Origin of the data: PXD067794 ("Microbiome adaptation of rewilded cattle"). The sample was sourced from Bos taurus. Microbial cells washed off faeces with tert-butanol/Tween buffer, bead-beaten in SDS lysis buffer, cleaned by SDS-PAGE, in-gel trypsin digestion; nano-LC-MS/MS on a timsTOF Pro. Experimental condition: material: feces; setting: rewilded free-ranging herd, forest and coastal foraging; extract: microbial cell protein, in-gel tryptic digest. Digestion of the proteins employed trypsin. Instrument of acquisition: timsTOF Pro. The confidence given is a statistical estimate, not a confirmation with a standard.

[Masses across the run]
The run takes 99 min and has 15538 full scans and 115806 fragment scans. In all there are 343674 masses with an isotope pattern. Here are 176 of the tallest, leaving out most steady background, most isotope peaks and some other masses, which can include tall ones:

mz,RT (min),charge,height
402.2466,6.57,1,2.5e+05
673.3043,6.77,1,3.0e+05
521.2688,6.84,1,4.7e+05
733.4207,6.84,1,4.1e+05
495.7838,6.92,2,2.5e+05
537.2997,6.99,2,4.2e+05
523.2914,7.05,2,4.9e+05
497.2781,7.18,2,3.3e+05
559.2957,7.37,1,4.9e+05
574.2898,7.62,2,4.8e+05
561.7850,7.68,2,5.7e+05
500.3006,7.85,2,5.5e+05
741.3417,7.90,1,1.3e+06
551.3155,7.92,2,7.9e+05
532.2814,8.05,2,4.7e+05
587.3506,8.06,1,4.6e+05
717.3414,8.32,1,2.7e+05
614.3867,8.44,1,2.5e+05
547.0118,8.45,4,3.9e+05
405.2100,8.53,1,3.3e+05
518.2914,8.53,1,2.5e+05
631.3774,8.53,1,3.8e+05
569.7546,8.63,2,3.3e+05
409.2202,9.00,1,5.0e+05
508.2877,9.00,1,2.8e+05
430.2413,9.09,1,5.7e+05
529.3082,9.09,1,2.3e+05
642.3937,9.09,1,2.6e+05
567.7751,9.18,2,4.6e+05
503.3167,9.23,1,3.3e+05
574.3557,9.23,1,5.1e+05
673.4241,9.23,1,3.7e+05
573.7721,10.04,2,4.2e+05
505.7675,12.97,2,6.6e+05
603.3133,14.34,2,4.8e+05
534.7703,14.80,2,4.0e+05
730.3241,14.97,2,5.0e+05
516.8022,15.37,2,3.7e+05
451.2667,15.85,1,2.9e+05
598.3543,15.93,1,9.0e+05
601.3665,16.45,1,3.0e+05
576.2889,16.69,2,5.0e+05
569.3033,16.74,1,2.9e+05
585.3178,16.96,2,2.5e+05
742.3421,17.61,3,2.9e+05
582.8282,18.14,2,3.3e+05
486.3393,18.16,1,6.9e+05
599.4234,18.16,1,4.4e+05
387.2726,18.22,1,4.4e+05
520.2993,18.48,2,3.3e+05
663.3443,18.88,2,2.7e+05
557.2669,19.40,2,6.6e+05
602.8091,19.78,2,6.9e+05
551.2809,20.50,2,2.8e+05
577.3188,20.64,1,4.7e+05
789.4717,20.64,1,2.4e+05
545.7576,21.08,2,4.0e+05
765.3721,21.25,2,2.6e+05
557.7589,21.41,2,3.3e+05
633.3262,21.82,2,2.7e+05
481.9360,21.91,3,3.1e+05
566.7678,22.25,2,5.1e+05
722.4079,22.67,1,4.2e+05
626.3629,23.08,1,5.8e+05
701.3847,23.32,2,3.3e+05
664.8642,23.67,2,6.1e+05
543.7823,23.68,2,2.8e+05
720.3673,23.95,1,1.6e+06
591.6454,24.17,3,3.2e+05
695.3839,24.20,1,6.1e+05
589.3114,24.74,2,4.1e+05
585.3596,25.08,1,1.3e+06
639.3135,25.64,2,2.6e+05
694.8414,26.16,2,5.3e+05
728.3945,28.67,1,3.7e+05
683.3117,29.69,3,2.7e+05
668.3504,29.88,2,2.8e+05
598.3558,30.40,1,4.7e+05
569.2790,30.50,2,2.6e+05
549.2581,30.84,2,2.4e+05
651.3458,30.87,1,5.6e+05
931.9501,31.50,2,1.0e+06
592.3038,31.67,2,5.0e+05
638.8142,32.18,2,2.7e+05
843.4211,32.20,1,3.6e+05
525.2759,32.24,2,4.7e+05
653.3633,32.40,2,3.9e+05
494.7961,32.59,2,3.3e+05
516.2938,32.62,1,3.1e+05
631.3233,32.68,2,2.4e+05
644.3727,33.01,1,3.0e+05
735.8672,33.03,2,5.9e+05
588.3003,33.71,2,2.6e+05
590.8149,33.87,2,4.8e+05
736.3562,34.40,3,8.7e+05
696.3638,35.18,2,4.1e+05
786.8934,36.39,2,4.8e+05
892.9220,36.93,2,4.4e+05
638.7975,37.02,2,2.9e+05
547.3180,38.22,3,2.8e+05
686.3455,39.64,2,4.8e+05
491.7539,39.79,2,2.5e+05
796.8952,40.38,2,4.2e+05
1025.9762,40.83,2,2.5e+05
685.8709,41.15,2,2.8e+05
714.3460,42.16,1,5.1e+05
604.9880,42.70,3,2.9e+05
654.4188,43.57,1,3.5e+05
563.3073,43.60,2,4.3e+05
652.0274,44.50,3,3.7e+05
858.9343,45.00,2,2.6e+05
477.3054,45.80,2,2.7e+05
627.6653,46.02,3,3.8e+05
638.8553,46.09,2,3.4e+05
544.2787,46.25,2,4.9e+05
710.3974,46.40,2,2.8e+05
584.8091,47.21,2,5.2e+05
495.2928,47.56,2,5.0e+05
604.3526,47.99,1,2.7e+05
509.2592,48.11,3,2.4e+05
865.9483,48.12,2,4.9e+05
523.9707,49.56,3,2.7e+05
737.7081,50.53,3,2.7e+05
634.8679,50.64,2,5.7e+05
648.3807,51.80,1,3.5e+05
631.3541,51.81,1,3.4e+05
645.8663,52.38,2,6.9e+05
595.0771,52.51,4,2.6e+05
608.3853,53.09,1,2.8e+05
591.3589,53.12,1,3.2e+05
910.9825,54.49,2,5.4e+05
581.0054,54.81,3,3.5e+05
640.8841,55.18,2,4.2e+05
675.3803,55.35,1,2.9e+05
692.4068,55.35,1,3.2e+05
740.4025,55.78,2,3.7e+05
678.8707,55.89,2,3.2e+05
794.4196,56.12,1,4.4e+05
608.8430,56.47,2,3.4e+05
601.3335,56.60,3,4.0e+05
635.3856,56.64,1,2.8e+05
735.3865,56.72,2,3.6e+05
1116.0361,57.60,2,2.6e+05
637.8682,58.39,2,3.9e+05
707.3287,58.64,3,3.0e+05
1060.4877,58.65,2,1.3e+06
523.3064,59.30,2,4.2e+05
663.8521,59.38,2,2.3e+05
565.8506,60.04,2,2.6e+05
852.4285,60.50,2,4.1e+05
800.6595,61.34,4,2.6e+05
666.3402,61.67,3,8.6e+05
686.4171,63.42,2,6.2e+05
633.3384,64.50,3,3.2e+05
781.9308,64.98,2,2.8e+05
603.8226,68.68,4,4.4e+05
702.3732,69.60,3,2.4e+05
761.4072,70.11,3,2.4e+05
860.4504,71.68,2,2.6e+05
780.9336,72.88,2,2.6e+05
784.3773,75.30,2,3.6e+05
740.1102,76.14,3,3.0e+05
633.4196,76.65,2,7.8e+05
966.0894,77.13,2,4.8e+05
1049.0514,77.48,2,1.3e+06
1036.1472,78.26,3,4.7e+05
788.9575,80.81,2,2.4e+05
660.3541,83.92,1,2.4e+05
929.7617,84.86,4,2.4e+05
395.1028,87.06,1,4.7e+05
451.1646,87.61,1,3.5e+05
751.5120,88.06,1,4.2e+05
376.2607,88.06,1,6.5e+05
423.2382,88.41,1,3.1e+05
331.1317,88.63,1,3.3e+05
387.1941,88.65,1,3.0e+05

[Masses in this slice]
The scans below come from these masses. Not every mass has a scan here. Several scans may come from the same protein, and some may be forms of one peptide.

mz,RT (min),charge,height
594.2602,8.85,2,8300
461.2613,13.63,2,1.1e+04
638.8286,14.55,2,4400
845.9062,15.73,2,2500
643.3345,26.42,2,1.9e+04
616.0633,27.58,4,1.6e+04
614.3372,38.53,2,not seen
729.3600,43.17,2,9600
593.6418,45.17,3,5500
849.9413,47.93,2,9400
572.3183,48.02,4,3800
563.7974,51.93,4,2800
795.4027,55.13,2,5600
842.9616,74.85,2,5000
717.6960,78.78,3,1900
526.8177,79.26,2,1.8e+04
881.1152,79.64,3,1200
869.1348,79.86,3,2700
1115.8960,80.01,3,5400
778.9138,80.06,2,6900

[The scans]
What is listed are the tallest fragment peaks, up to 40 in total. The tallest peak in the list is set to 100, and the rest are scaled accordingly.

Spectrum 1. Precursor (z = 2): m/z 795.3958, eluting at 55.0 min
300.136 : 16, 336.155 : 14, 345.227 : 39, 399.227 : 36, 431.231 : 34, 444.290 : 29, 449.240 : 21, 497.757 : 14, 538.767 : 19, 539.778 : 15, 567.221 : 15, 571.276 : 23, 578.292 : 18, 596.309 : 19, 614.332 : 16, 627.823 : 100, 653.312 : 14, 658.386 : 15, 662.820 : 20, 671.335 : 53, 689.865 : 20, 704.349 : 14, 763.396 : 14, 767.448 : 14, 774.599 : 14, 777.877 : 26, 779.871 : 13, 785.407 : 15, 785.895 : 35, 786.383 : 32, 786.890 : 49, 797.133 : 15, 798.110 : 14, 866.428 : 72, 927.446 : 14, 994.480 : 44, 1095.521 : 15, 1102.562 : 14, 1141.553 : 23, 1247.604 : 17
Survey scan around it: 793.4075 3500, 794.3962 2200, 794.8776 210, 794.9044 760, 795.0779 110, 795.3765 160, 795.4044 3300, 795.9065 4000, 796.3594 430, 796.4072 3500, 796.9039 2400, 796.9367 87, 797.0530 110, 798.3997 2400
Peptide call: SWRGEEDRELVGR isolated at M+1
Probability: 55%
Other contenders: AAVQIMDILLDEEE isolated at M+1 - 10%; another sequence or form - 35%
From: Pre-B-cell leukemia transcription factor-interacting protein 1 (PBXIP1, A6QLY7), if the peptide is right
Identified fragments (best match): 786.89 [parent-NH3^2 13C] | 785.90 [parent-H2O^2] | 786.38 [parent-NH3^2] | 444.29 [y4] | 571.28 [y10-H2O^2] | 1141.55 [y10-H2O] | 1102.56 [y9]

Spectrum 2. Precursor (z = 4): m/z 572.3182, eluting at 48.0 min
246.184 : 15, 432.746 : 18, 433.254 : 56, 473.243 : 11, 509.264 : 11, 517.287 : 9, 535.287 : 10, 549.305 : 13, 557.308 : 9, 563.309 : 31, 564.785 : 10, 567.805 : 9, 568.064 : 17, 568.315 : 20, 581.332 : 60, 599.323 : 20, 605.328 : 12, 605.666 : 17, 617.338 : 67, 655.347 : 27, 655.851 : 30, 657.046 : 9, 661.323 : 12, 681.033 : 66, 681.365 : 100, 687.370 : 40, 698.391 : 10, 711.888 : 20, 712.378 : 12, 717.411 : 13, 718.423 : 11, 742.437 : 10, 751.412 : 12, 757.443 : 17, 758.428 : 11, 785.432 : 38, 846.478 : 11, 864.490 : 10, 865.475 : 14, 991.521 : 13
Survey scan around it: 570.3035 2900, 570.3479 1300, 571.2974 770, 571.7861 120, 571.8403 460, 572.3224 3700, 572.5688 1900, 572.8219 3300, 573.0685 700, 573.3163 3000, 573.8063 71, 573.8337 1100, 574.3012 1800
Peptide call: RYLPSPAKPDPSIFKDLDVK
Probability: 90%
From: Anion exchange protein (SLC4A1, Q9XSW5)
Identified fragments: 681.37 [b18^3 13C] | 617.34 [b5] | 681.03 [b18^3] | 581.33 [y10^2] | 433.25 [b3] | 687.37 [y12^2] | 785.43 [b7] | 563.31 [b10^2] | 655.85 [b12^2 13C] | 655.35 [b12^2] | 599.32 [b5-H2O] | 568.32 [parent-NH3^4 13C] | 711.89 [b13^2] | 432.75 [y7^2] | 568.06 [parent-NH3^4] | 246.18 [y2] | 717.41 [y6] | 751.41 [y13^2] | 846.48 [y7-H2O] | 864.49 [y7] | 557.31 [y15^3] | 567.81 [parent-H2O^4]

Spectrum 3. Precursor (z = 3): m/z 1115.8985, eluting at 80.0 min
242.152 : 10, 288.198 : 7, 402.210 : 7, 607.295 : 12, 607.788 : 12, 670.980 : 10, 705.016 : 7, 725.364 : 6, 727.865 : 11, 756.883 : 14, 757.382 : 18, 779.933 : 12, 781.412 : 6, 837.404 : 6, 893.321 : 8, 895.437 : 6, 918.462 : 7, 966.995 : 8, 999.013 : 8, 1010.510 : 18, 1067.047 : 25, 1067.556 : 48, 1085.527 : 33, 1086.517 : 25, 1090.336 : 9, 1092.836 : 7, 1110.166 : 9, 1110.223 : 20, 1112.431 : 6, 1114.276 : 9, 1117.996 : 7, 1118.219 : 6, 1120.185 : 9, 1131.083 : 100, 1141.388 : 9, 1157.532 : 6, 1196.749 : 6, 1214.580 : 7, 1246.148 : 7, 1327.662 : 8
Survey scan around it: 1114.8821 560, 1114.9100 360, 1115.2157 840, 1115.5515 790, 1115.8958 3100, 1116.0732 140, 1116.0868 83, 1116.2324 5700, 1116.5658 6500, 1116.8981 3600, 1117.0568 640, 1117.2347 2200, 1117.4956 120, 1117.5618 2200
Peptide call: SLAEVANQLLDRFTFEGQIQPDDQDNLLR
Probability: 60%
Other contenders: another sequence or form - 40%
From: Anion exchange protein (SLC4A1, Q9XSW5), if the peptide is right
Identified fragments: 1131.08 [b20^2] | 1067.56 [b19^2 13C] | 1085.53 [y9] | 1067.05 [b19^2] | 1110.22 [parent-NH3^3] | 1010.51 [b18^2] | 607.30 [y10^2] | 727.87 [y12^2] | 242.15 [QL internal]

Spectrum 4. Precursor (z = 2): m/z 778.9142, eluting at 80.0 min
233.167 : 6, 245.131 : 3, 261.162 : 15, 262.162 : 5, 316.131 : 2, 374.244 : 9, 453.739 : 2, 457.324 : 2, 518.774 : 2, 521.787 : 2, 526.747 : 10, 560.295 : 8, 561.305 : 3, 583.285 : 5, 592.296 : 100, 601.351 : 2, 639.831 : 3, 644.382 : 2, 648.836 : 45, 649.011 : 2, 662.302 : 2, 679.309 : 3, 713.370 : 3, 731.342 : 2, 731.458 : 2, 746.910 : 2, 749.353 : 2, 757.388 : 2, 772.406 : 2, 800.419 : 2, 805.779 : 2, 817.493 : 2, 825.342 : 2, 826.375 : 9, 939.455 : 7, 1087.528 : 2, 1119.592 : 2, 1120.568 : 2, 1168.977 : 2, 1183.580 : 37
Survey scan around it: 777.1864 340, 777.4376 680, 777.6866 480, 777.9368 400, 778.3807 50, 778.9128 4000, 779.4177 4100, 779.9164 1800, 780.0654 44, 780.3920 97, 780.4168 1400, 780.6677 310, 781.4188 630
Peptide call: FLLPFIFRDM(+15.99)EL
Probability: 99%
From: Anion exchange protein (SLC4A1, Q9XSW5)
Identified fragments: 592.30 [y9^2] | 648.84 [b10^2] | 1183.58 [y9] | 261.16 [b2] | 374.24 [b3] | 826.38 [y6] | 560.30 [y9-CH4SO^2] | 939.46 [y7] | 233.17 [a2] | 583.29 [y9-H2O^2] | 679.31 [y5] | 713.37 [b11^2] | 639.83 [b10-H2O^2] | 1119.59 [y9-CH4SO] | 746.91 [parent-CH4SO^2] | 731.46 [b6]

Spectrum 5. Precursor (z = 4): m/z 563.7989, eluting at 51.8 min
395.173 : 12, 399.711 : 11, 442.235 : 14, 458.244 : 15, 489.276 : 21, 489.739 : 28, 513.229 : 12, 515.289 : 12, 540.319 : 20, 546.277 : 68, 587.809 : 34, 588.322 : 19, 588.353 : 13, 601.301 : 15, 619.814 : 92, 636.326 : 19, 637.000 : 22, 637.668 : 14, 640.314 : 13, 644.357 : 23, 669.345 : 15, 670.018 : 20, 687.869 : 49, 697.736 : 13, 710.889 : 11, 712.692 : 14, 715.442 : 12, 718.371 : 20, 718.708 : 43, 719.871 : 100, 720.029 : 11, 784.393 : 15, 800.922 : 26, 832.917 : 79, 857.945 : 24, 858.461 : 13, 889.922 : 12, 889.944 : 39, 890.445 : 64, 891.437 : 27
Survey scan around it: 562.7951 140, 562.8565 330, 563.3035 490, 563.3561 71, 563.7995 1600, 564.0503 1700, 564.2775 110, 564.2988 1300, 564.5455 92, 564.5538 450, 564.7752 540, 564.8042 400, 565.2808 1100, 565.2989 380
Peptide call: VFVKNPESLFLLEEM(+15.99)RER
Probability: 99%
From: Myosin IF (MYO1F, F1MMC7)
Identified fragments: 719.87 [y11^2] | 619.81 [y9^2] | 832.92 [y13^2] | 546.28 [y8^2] | 890.45 [y14^2 13C] | 687.87 [y11-CH4SO^2] | 718.71 [y17^3 13C] | 889.94 [y14^2] | 489.74 [y7^2] | 800.92 [y13-CH4SO^2] | 857.95 [y14-CH4SO^2] | 718.37 [y17^3] | 636.33 [y15^3] | 784.39 [y12^2] | 669.35 [y16^3] | 442.24 [b8-H2O^2] | 588.35 [b5]

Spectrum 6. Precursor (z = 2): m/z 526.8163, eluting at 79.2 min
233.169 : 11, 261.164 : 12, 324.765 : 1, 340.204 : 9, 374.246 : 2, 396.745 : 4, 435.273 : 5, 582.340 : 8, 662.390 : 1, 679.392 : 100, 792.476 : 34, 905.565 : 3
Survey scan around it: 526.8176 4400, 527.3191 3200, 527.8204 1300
Against scan 4, this peptide measures about 504.20 Da lighter. The peaks in common include scan 4's b2 and b3. Moved by the same mass, divided by the ion's charge: scan 4's y9 to 679.39 (y5 here), y9^2 to 340.20 (y5^2 here).
Peptide call: FLLPFIFR
Probability: 99%
From: Anion exchange protein (SLC4A1, Q9XSW5)
Identified fragments: 679.39 [y5] | 792.48 [y6] | 261.16 [b2] | 233.17 [a2] | 340.20 [y5^2] | 582.34 [y4] | 435.27 [y3] | 396.75 [y6^2] | 905.57 [y7] | 374.25 [b3]

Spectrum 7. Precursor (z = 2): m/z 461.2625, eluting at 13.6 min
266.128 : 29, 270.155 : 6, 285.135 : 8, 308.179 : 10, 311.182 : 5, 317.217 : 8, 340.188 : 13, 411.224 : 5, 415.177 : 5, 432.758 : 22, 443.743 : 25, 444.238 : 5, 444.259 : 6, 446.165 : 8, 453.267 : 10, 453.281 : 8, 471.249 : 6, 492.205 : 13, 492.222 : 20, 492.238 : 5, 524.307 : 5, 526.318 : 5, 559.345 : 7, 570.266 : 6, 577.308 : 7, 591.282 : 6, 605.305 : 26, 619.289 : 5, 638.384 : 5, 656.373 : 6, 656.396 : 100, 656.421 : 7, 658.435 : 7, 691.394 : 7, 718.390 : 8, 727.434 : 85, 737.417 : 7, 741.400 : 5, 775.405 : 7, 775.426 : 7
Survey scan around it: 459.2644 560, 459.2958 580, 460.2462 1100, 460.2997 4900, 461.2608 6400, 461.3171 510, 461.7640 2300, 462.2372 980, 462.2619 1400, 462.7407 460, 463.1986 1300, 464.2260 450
Peptide call: GHAPEILGK
Probability: 99%
From: Anion exchange protein (SLC4A1, Q9XSW5)
Identified fragments: 656.40 [y6] | 727.43 [y7] | 266.13 [b3] | 605.31 [b6] | 432.76 [y8^2] | 492.22 [b5] | 340.19 [PEI internal] | 718.39 [b7] | 317.22 [y3] | 559.35 [y5] | 577.31 [a6] | 775.41 [b8] | 411.22 [APEI internal] | 638.38 [y6-H2O]

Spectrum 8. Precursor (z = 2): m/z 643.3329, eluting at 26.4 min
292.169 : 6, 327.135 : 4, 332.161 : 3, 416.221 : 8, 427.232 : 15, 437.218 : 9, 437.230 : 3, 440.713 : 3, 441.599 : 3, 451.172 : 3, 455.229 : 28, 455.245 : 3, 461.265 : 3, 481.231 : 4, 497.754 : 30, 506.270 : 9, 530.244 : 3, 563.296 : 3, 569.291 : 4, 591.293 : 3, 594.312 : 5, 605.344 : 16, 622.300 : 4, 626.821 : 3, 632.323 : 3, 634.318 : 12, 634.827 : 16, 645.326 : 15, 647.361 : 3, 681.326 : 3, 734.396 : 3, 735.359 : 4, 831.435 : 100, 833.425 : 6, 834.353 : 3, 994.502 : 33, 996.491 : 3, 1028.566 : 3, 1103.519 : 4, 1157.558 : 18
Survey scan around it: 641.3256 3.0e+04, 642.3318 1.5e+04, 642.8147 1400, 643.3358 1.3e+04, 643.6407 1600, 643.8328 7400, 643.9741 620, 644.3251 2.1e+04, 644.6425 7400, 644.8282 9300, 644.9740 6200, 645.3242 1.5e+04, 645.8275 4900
Peptide call: KYYPEVPYAR
Probability: 99%
From: Anion exchange protein (SLC4A1, Q9XSW5)
Identified fragments: 831.44 [y7] | 994.50 [y8] | 497.75 [y8^2] | 455.23 [b3] | 1157.56 [y9] | 605.34 [y5] | 634.83 [parent-NH3^2] | 427.23 [a3] | 634.32 [parent-H2O^2] | 506.27 [y4] | 437.22 [b3-H2O] | 416.22 [y7^2] | 292.17 [b2] | 327.14 [YY internal] | 734.40 [y6] | 681.33 [b5] | 332.16 [b5-H2O^2]

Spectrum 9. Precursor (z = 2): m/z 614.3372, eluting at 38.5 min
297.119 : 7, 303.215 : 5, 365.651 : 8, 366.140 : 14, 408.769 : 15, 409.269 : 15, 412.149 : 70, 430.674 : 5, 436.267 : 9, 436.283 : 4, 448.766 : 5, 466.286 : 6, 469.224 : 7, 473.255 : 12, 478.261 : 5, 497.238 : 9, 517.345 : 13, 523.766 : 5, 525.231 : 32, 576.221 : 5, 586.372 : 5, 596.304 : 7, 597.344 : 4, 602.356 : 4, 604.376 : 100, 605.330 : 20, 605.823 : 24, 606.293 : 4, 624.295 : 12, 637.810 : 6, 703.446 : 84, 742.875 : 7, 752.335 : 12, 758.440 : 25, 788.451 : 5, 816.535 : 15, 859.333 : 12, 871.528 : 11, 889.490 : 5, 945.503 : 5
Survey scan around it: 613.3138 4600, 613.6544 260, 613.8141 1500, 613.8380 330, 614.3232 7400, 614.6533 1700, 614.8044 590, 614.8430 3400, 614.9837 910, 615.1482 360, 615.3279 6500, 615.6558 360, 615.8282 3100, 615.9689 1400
Peptide call: (-17.03)-QANDLVSTLKR
Probability: 99%
From: Myosin IF (MYO1F, F1MMC7)
Identified fragments: 604.38 [y5] | 703.45 [y6] | 412.15 [b4] | 525.23 [b5] | 605.82 [parent-NH3^2] | 605.33 [parent-H2O^2] | 409.27 [y7^2 13C] | 816.54 [y7] | 408.77 [y7^2] | 517.35 [y4] | 624.30 [b6] | 497.24 [a5] | 596.30 [a6] | 297.12 [b3] | 466.29 [y8^2] | 303.22 [y2] | 586.37 [y5-H2O] | 606.29 [b6-H2O]

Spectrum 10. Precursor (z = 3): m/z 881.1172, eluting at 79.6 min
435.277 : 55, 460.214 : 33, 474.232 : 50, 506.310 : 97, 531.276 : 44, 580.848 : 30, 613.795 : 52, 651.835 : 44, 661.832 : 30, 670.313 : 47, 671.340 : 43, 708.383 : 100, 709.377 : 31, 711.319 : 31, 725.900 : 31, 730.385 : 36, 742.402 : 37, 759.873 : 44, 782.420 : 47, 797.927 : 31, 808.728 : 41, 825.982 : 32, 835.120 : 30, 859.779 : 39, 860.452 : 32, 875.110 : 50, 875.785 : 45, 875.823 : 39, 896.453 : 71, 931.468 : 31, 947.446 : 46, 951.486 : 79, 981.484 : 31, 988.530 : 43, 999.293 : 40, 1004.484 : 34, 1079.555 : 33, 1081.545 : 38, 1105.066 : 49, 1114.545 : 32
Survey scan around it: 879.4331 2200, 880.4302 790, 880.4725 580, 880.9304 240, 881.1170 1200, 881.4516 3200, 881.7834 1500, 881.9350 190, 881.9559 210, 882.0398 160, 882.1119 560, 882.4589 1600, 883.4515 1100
Peptide call: NRDVLFSDLIELM(+15.99)QTSEQAFLR
Probability: 90%
From: Myosin IF (MYO1F, F1MMC7)
Identified fragments: 708.38 [b12^2] | 506.31 [y4] | 951.49 [y8] | 896.45 [b15^2] | 435.28 [y3] | 613.80 [y10^2] | 474.23 [b8^2] | 875.11 [parent-H2O^3] | 947.45 [b8] | 651.84 [b11^2] | 531.28 [y9-H2O^2] | 859.78 [parent-CH4SO^3] | 1004.48 [b17^2] | 1079.56 [y9] | 931.47 [b16-NH3^2] | 661.83 [y11-NH3^2]

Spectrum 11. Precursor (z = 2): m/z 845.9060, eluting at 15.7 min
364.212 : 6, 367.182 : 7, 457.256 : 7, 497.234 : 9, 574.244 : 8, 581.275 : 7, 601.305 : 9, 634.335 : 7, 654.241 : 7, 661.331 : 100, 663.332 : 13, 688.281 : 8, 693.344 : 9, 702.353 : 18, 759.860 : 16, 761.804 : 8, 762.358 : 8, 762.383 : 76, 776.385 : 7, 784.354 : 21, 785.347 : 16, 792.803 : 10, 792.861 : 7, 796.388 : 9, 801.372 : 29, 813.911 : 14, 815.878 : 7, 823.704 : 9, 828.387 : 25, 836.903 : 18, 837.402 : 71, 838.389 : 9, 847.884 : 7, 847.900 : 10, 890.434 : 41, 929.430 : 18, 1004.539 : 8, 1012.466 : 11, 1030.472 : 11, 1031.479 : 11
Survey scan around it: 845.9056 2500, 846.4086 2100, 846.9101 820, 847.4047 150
Peptide call: unidentified

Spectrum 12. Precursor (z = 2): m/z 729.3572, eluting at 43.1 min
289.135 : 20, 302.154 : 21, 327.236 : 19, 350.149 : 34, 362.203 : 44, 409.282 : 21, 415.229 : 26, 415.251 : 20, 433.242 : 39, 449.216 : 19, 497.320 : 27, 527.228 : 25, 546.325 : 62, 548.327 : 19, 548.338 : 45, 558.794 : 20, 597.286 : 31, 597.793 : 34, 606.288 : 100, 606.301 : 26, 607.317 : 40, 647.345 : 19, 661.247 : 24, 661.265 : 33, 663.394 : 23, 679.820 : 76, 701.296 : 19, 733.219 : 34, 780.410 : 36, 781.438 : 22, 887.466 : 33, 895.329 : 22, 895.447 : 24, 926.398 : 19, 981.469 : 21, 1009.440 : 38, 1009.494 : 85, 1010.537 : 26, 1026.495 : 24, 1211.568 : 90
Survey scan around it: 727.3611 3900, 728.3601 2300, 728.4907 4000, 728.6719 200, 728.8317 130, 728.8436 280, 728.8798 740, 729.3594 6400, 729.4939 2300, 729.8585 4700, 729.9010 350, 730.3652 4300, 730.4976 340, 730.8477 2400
Peptide call: VFW(+15.99)NDAYLAQSK
Probability: 90%
From: Anion exchange protein (SLC4A1, Q9XSW5)
Identified fragments: 606.29 [y10^2] | 1211.57 [y10] | 1009.49 [y9] | 679.82 [y11^2] | 546.33 [y5] | 362.20 [y3] | 433.24 [y4] | 597.79 [y10-H2O^2 13C] | 350.15 [FW(+15.99) internal] | 661.27 [b5-NH3] | 597.29 [y10-H2O^2] | 415.23 [y4-H2O] | 895.45 [y8] | 449.22 [b3]

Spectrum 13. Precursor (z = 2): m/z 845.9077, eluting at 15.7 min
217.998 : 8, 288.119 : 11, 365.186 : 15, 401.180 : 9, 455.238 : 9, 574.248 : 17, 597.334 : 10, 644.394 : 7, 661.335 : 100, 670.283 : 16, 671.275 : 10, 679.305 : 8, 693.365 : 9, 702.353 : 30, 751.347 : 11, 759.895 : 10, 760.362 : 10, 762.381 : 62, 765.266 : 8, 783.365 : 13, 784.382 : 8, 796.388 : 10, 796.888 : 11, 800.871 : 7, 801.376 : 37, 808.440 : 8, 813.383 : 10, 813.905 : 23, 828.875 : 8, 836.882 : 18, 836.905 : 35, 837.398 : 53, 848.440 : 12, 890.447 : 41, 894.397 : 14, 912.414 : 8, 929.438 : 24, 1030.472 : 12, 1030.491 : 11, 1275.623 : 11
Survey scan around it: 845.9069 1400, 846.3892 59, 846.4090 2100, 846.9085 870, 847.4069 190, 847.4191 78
Peptide call: no confident match

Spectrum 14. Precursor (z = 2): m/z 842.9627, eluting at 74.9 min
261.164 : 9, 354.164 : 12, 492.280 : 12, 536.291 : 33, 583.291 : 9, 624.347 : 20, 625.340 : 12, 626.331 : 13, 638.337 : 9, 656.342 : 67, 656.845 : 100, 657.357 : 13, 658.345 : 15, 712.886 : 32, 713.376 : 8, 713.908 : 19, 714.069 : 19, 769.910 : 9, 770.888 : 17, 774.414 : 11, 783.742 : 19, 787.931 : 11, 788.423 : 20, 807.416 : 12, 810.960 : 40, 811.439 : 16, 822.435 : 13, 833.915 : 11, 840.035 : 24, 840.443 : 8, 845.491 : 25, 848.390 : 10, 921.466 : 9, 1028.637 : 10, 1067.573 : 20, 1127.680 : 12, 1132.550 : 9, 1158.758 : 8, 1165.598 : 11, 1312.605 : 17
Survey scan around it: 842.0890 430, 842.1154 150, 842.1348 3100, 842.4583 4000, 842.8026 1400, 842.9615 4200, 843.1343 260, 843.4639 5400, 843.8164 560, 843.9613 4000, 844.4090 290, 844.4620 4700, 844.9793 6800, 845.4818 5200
Compared with scan 4, the neutral mass is about 128.10 Da heavier. Recurring here: that scan's b2 and b11^2. Shifted by that mass, divided by the ion's charge: scan 4's y5 to 807.42 (y6 here), y7 to 1067.57 (y8 here), y9^2 to 656.34 (y10^2 here).
Peptide call: FLLPFIFRDM(+15.99)ELK
Probability: 99%
From: Anion exchange protein (SLC4A1, Q9XSW5)
Identified fragments: 656.85 [y10^2 13C] | 656.34 [y10^2] | 536.29 [y4] | 712.89 [y11^2] | 1067.57 [y8] | 807.42 [y6] | 769.91 [b12^2] | 261.16 [b2] | 713.38 [b11^2]

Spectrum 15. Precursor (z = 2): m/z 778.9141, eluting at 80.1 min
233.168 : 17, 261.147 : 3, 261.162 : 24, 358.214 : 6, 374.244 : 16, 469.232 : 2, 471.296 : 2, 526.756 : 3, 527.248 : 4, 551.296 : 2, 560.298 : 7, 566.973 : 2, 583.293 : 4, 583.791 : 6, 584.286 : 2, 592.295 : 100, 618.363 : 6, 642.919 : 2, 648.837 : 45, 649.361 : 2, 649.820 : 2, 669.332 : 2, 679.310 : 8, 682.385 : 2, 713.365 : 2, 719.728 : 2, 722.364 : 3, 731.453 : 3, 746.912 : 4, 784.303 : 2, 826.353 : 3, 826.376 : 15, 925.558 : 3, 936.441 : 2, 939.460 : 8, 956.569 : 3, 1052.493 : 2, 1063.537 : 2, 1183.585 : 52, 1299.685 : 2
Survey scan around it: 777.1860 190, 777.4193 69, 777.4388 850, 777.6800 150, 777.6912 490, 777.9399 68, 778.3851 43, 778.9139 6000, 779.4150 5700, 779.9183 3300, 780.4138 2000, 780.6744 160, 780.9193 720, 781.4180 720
Same precursor as scan 4 and at about the same time. The peaks in common include that scan's b6, b10^2, b11^2, y5, y6, y7, y9 and y9^2.
Peptide call: FLLPFIFRDM(+15.99)EL
Probability: 99%
From: Anion exchange protein (SLC4A1, Q9XSW5)
Identified fragments: 592.30 [y9^2] | 1183.59 [y9] | 648.84 [b10^2] | 261.16 [b2] | 233.17 [a2] | 374.24 [b3] | 826.38 [y6] | 679.31 [y5] | 939.46 [y7] | 560.30 [y9-CH4SO^2] | 618.36 [b5] | 358.21 [LPF internal] | 583.79 [y9-NH3^2] | 583.29 [y9-H2O^2] | 746.91 [parent-CH4SO^2] | 731.45 [b6] | 261.15 [y2] | 471.30 [b4] | 713.37 [b11^2]

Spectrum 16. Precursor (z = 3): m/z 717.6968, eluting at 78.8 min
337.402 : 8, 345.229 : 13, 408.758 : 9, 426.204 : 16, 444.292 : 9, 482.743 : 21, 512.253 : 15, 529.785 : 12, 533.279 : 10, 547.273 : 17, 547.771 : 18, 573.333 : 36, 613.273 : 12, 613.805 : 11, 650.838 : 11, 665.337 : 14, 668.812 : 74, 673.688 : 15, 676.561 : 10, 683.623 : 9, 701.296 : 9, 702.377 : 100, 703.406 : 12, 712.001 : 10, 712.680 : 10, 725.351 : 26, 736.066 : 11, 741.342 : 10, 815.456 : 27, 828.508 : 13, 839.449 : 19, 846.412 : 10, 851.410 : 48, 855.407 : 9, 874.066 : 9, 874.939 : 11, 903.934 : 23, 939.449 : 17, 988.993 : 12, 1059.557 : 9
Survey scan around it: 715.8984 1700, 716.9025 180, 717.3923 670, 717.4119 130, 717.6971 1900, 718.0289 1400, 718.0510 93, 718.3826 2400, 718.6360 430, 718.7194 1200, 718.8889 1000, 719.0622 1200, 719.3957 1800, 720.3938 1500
Peptide call: FRDFVDALEDQLEEVAVR
Probability: 99%
From: Pre-B-cell leukemia transcription factor-interacting protein 1 (PBXIP1, A6QLY7)
Identified fragments: 702.38 [y6] | 668.81 [b11^2] | 851.41 [b7] | 573.33 [y5] | 815.46 [y7] | 725.35 [b12^2] | 903.93 [b15^2] | 482.74 [b8^2] | 547.77 [b9^2 13C] | 939.45 [b16^2] | 547.27 [b9^2] | 426.20 [b7^2] | 665.34 [b5] | 345.23 [y3] | 529.79 [y9^2] | 988.99 [b17^2] | 650.84 [y11^2] | 444.29 [y4]

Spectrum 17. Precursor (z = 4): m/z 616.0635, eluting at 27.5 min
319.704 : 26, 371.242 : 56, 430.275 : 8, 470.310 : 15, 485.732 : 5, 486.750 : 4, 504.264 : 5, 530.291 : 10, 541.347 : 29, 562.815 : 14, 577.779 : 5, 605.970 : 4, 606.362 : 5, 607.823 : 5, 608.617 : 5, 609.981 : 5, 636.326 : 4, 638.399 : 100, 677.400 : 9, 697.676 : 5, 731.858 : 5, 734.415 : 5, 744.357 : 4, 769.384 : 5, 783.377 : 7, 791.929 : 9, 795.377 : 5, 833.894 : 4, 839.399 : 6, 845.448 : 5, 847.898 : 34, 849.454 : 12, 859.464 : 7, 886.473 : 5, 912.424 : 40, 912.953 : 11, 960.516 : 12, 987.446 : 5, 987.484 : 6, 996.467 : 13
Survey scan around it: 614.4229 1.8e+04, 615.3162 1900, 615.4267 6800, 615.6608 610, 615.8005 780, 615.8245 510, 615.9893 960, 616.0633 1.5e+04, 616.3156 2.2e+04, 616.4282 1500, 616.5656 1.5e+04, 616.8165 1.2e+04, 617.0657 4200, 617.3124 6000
Peptide call: LKEPM(+15.99)EPEPKPEGSEEPAVPVR
Probability: 90%
From: Anion exchange protein (SLC4A1, Q9XSW5)
Identified fragments: 638.40 [y6] | 371.24 [y3] | 912.42 [b16^2] | 847.90 [b15^2] | 541.35 [y5] | 319.70 [y6^2] | 470.31 [y4] | 996.47 [b18^2] | 783.38 [b14^2] | 839.40 [b15-NH3^2] | 608.62 [b16^3] | 697.68 [b19^3] | 485.73 [b8^2] | 744.36 [b6]

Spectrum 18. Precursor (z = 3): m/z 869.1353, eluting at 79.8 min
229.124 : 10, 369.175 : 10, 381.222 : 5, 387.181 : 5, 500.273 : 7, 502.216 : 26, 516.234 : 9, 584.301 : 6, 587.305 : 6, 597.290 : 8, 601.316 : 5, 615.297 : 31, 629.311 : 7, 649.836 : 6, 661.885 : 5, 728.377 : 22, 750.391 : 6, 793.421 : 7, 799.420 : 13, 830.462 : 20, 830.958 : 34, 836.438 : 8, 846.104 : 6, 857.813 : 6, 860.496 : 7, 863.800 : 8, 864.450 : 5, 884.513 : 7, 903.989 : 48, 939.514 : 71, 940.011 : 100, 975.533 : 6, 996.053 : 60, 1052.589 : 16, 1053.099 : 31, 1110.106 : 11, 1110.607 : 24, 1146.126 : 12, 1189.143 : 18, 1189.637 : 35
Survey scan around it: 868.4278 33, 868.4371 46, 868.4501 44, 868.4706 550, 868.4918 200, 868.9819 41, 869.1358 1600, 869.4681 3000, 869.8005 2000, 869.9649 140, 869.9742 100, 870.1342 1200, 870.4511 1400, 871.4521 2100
Peptide call: VESADLLAFPAYLLGIDSGRLQEK
Probability: 90%
From: Myosin IF (MYO1F, F1MMC7)
Identified fragments: 940.01 [y17^2 13C] | 939.51 [y17^2] | 996.05 [y18^2] | 903.99 [y16^2] | 1189.64 [y22^2 13C] | 830.96 [y15^2 13C] | 615.30 [b6] | 1053.10 [y19^2 13C] | 502.22 [b5] | 1110.61 [y20^2 13C] | 728.38 [b7] | 830.46 [y15^2] | 1189.14 [y22^2] | 1052.59 [y19^2] | 799.42 [b8] | 1110.11 [y20^2] | 369.18 [b4-H2O] | 597.29 [b6-H2O] | 500.27 [y4-NH3] | 587.31 [a6] | 387.18 [b4]

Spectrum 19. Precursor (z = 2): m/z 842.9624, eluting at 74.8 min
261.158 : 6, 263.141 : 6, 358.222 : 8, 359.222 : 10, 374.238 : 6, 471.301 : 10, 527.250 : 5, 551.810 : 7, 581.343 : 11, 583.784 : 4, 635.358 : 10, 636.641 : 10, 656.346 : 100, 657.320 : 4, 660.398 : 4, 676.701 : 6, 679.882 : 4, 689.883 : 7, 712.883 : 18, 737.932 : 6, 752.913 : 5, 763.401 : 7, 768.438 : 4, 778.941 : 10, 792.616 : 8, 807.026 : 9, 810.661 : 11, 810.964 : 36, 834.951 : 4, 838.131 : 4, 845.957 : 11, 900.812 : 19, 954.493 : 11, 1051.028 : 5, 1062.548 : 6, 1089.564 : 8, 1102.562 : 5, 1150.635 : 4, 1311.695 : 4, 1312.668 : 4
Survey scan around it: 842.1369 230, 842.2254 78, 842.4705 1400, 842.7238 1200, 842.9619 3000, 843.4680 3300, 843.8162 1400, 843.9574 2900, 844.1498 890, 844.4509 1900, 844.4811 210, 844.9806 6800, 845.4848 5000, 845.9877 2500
The same precursor as scan 14 and at about the same time. The peaks in common include scan 14's b2, y10^2 and y11^2.
Peptide call: FLLPFIFRDM(+15.99)ELK
Probability: 75%
Other contenders: another sequence or form - 25%
From: Anion exchange protein (SLC4A1, Q9XSW5), if the peptide is right
Identified fragments: 656.35 [y10^2] | 810.96 [parent-CH4SO^2] | 712.88 [y11^2] | 471.30 [b4] | 261.16 [b2] | 374.24 [b3] | 1150.64 [y9-CH4SO] | 1311.70 [y10]

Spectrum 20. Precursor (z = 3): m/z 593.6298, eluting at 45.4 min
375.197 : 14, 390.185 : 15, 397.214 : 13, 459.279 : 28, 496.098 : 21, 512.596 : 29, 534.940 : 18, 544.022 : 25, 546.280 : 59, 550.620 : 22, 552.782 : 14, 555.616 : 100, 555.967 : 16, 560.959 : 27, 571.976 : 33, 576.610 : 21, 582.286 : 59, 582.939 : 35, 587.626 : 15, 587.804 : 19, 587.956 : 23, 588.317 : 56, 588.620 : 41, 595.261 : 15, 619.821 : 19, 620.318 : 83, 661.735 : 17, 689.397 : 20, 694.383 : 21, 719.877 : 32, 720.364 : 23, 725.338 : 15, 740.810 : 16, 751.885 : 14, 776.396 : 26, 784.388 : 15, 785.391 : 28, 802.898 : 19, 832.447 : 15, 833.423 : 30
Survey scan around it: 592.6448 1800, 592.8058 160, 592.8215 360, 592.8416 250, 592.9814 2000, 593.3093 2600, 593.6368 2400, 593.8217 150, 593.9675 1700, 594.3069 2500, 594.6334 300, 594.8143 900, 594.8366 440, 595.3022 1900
Compared with scan 5, this peptide measures about 473.30 Da lighter. Shared peaks include that scan's y8^2, y9^2, y11^2 and y12^2.
Peptide call: NPESLFLLEEM(+15.99)RER
Probability: 90%
From: Myosin IF (MYO1F, F1MMC7)
Identified fragments: 555.62 [y13^3] | 546.28 [y8^2] | 719.88 [y11^2] | 587.96 [parent-NH3^3] | 619.82 [y9^2] | 802.90 [b13^2] | 587.63 [parent-H2O^3] | 784.39 [y12^2]

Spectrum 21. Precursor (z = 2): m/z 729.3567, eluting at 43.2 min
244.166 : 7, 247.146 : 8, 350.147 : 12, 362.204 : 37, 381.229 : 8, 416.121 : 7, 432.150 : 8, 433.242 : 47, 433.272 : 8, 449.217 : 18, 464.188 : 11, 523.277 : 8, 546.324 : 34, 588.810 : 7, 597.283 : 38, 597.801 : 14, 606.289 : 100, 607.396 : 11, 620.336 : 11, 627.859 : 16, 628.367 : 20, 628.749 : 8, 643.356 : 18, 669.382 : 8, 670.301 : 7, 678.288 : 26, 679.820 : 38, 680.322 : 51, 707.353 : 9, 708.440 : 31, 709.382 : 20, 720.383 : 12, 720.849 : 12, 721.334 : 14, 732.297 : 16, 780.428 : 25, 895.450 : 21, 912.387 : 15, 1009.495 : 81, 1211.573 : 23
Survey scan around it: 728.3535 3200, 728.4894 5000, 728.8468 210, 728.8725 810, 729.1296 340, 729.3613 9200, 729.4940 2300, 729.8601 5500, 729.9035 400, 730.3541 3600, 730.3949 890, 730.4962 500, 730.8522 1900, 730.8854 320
The same precursor as scan 12 and at about the same time. Recurring here: that scan's y3, y4, y5, y8, y9, y10, y10^2 and y11^2.
Peptide call: VFW(+15.99)NDAYLAQSK
Probability: 90%
From: Anion exchange protein (SLC4A1, Q9XSW5)
Identified fragments: 606.29 [y10^2] | 1009.50 [y9] | 680.32 [y11^2 13C] | 433.24 [y4] | 597.28 [y10-H2O^2] | 679.82 [y11^2] | 362.20 [y3] | 546.32 [y5] | 678.29 [b5] | 780.43 [y7] | 1211.57 [y10] | 895.45 [y8] | 709.38 [y6] | 449.22 [b3] | 732.30 [b6-NH3] | 912.39 [b7] | 350.15 [FW(+15.99) internal] | 720.85 [parent-NH3^2] | 432.15 [W(+15.99)ND internal] | 247.15 [b2]

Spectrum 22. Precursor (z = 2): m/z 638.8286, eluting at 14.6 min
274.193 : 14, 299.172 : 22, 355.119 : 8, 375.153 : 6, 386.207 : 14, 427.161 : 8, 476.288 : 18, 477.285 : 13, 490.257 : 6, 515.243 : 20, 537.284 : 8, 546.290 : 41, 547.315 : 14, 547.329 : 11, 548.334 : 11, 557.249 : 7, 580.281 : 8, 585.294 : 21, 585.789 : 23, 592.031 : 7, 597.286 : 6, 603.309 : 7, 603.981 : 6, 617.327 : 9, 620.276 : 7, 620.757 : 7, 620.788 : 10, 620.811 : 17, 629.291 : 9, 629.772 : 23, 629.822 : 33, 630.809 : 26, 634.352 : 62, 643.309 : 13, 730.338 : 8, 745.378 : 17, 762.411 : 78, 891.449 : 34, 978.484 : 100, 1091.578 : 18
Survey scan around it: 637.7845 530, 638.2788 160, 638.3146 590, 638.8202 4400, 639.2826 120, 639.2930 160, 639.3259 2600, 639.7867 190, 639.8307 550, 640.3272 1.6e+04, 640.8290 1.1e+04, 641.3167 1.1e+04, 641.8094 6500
Peptide call: ANISEQSATTVR
Probability: 99%
From: Sodium/hydrogen exchanger (SLC9A3, F1MU00)
Identified fragments: 978.48 [y9] | 762.41 [y7] | 634.35 [y6] | 546.29 [y10^2] | 891.45 [y8] | 629.82 [parent-H2O^2] | 299.17 [b3] | 515.24 [b5] | 476.29 [y4] | 1091.58 [y10] | 745.38 [y7-NH3] | 386.21 [b4] | 547.32 [y5] | 274.19 [y2] | 643.31 [b6] | 617.33 [y6-NH3] | 730.34 [b7] | 537.28 [y10-H2O^2] | 603.31 [y11^2]

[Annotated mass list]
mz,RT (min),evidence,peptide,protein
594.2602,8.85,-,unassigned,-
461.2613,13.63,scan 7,GHAPEILGK,SLC4A1
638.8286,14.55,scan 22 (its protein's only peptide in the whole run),ANISEQSATTVR,SLC9A3 (rests on one peptide)
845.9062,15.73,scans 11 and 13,unassigned,-
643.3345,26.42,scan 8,KYYPEVPYAR,SLC4A1
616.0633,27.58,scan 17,LKEPM(+15.99)EPEPKPEGSEEPAVPVR,SLC4A1
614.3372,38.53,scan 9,(-17.03)-QANDLVSTLKR,MYO1F
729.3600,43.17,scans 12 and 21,VFW(+15.99)NDAYLAQSK,SLC4A1
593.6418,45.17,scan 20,NPESLFLLEEM(+15.99)RER,MYO1F
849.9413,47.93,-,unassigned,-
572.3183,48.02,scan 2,RYLPSPAKPDPSIFKDLDVK,SLC4A1
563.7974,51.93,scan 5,VFVKNPESLFLLEEM(+15.99)RER,MYO1F
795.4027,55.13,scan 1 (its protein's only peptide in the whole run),SWRGEEDRELVGR isolated at M+1 (uncertain),"PBXIP1, if the peptide is right (rests on one peptide)"
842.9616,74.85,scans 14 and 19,FLLPFIFRDM(+15.99)ELK,SLC4A1
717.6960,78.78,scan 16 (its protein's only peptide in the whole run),FRDFVDALEDQLEEVAVR,PBXIP1 (rests on one peptide)
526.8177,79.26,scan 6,FLLPFIFR,SLC4A1
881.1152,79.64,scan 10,NRDVLFSDLIELM(+15.99)QTSEQAFLR,MYO1F
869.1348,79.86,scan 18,VESADLLAFPAYLLGIDSGRLQEK,MYO1F
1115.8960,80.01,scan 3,SLAEVANQLLDRFTFEGQIQPDDQDNLLR (uncertain),"SLC4A1, if the peptide is right"
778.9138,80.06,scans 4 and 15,FLLPFIFRDM(+15.99)EL,SLC4A1

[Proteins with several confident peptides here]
- Scans 2, 4, 6, 7, 8, 12, 14, 15, 17 and 21: 8 peptides of Anion exchange protein (SLC4A1, Q9XSW5). These scans cover residues 220-228, 256-277, 307-318, 360-379, 835-844 and 891-903 of its 930 residues. Scans 3 and 19 may belong here too.
- Scans 5, 9, 10, 18 and 20: 5 peptides of Myosin IF (MYO1F, F1MMC7). These scans cover residues 305-328, 528-549, 574-584 and 682-699 of its 1106 residues.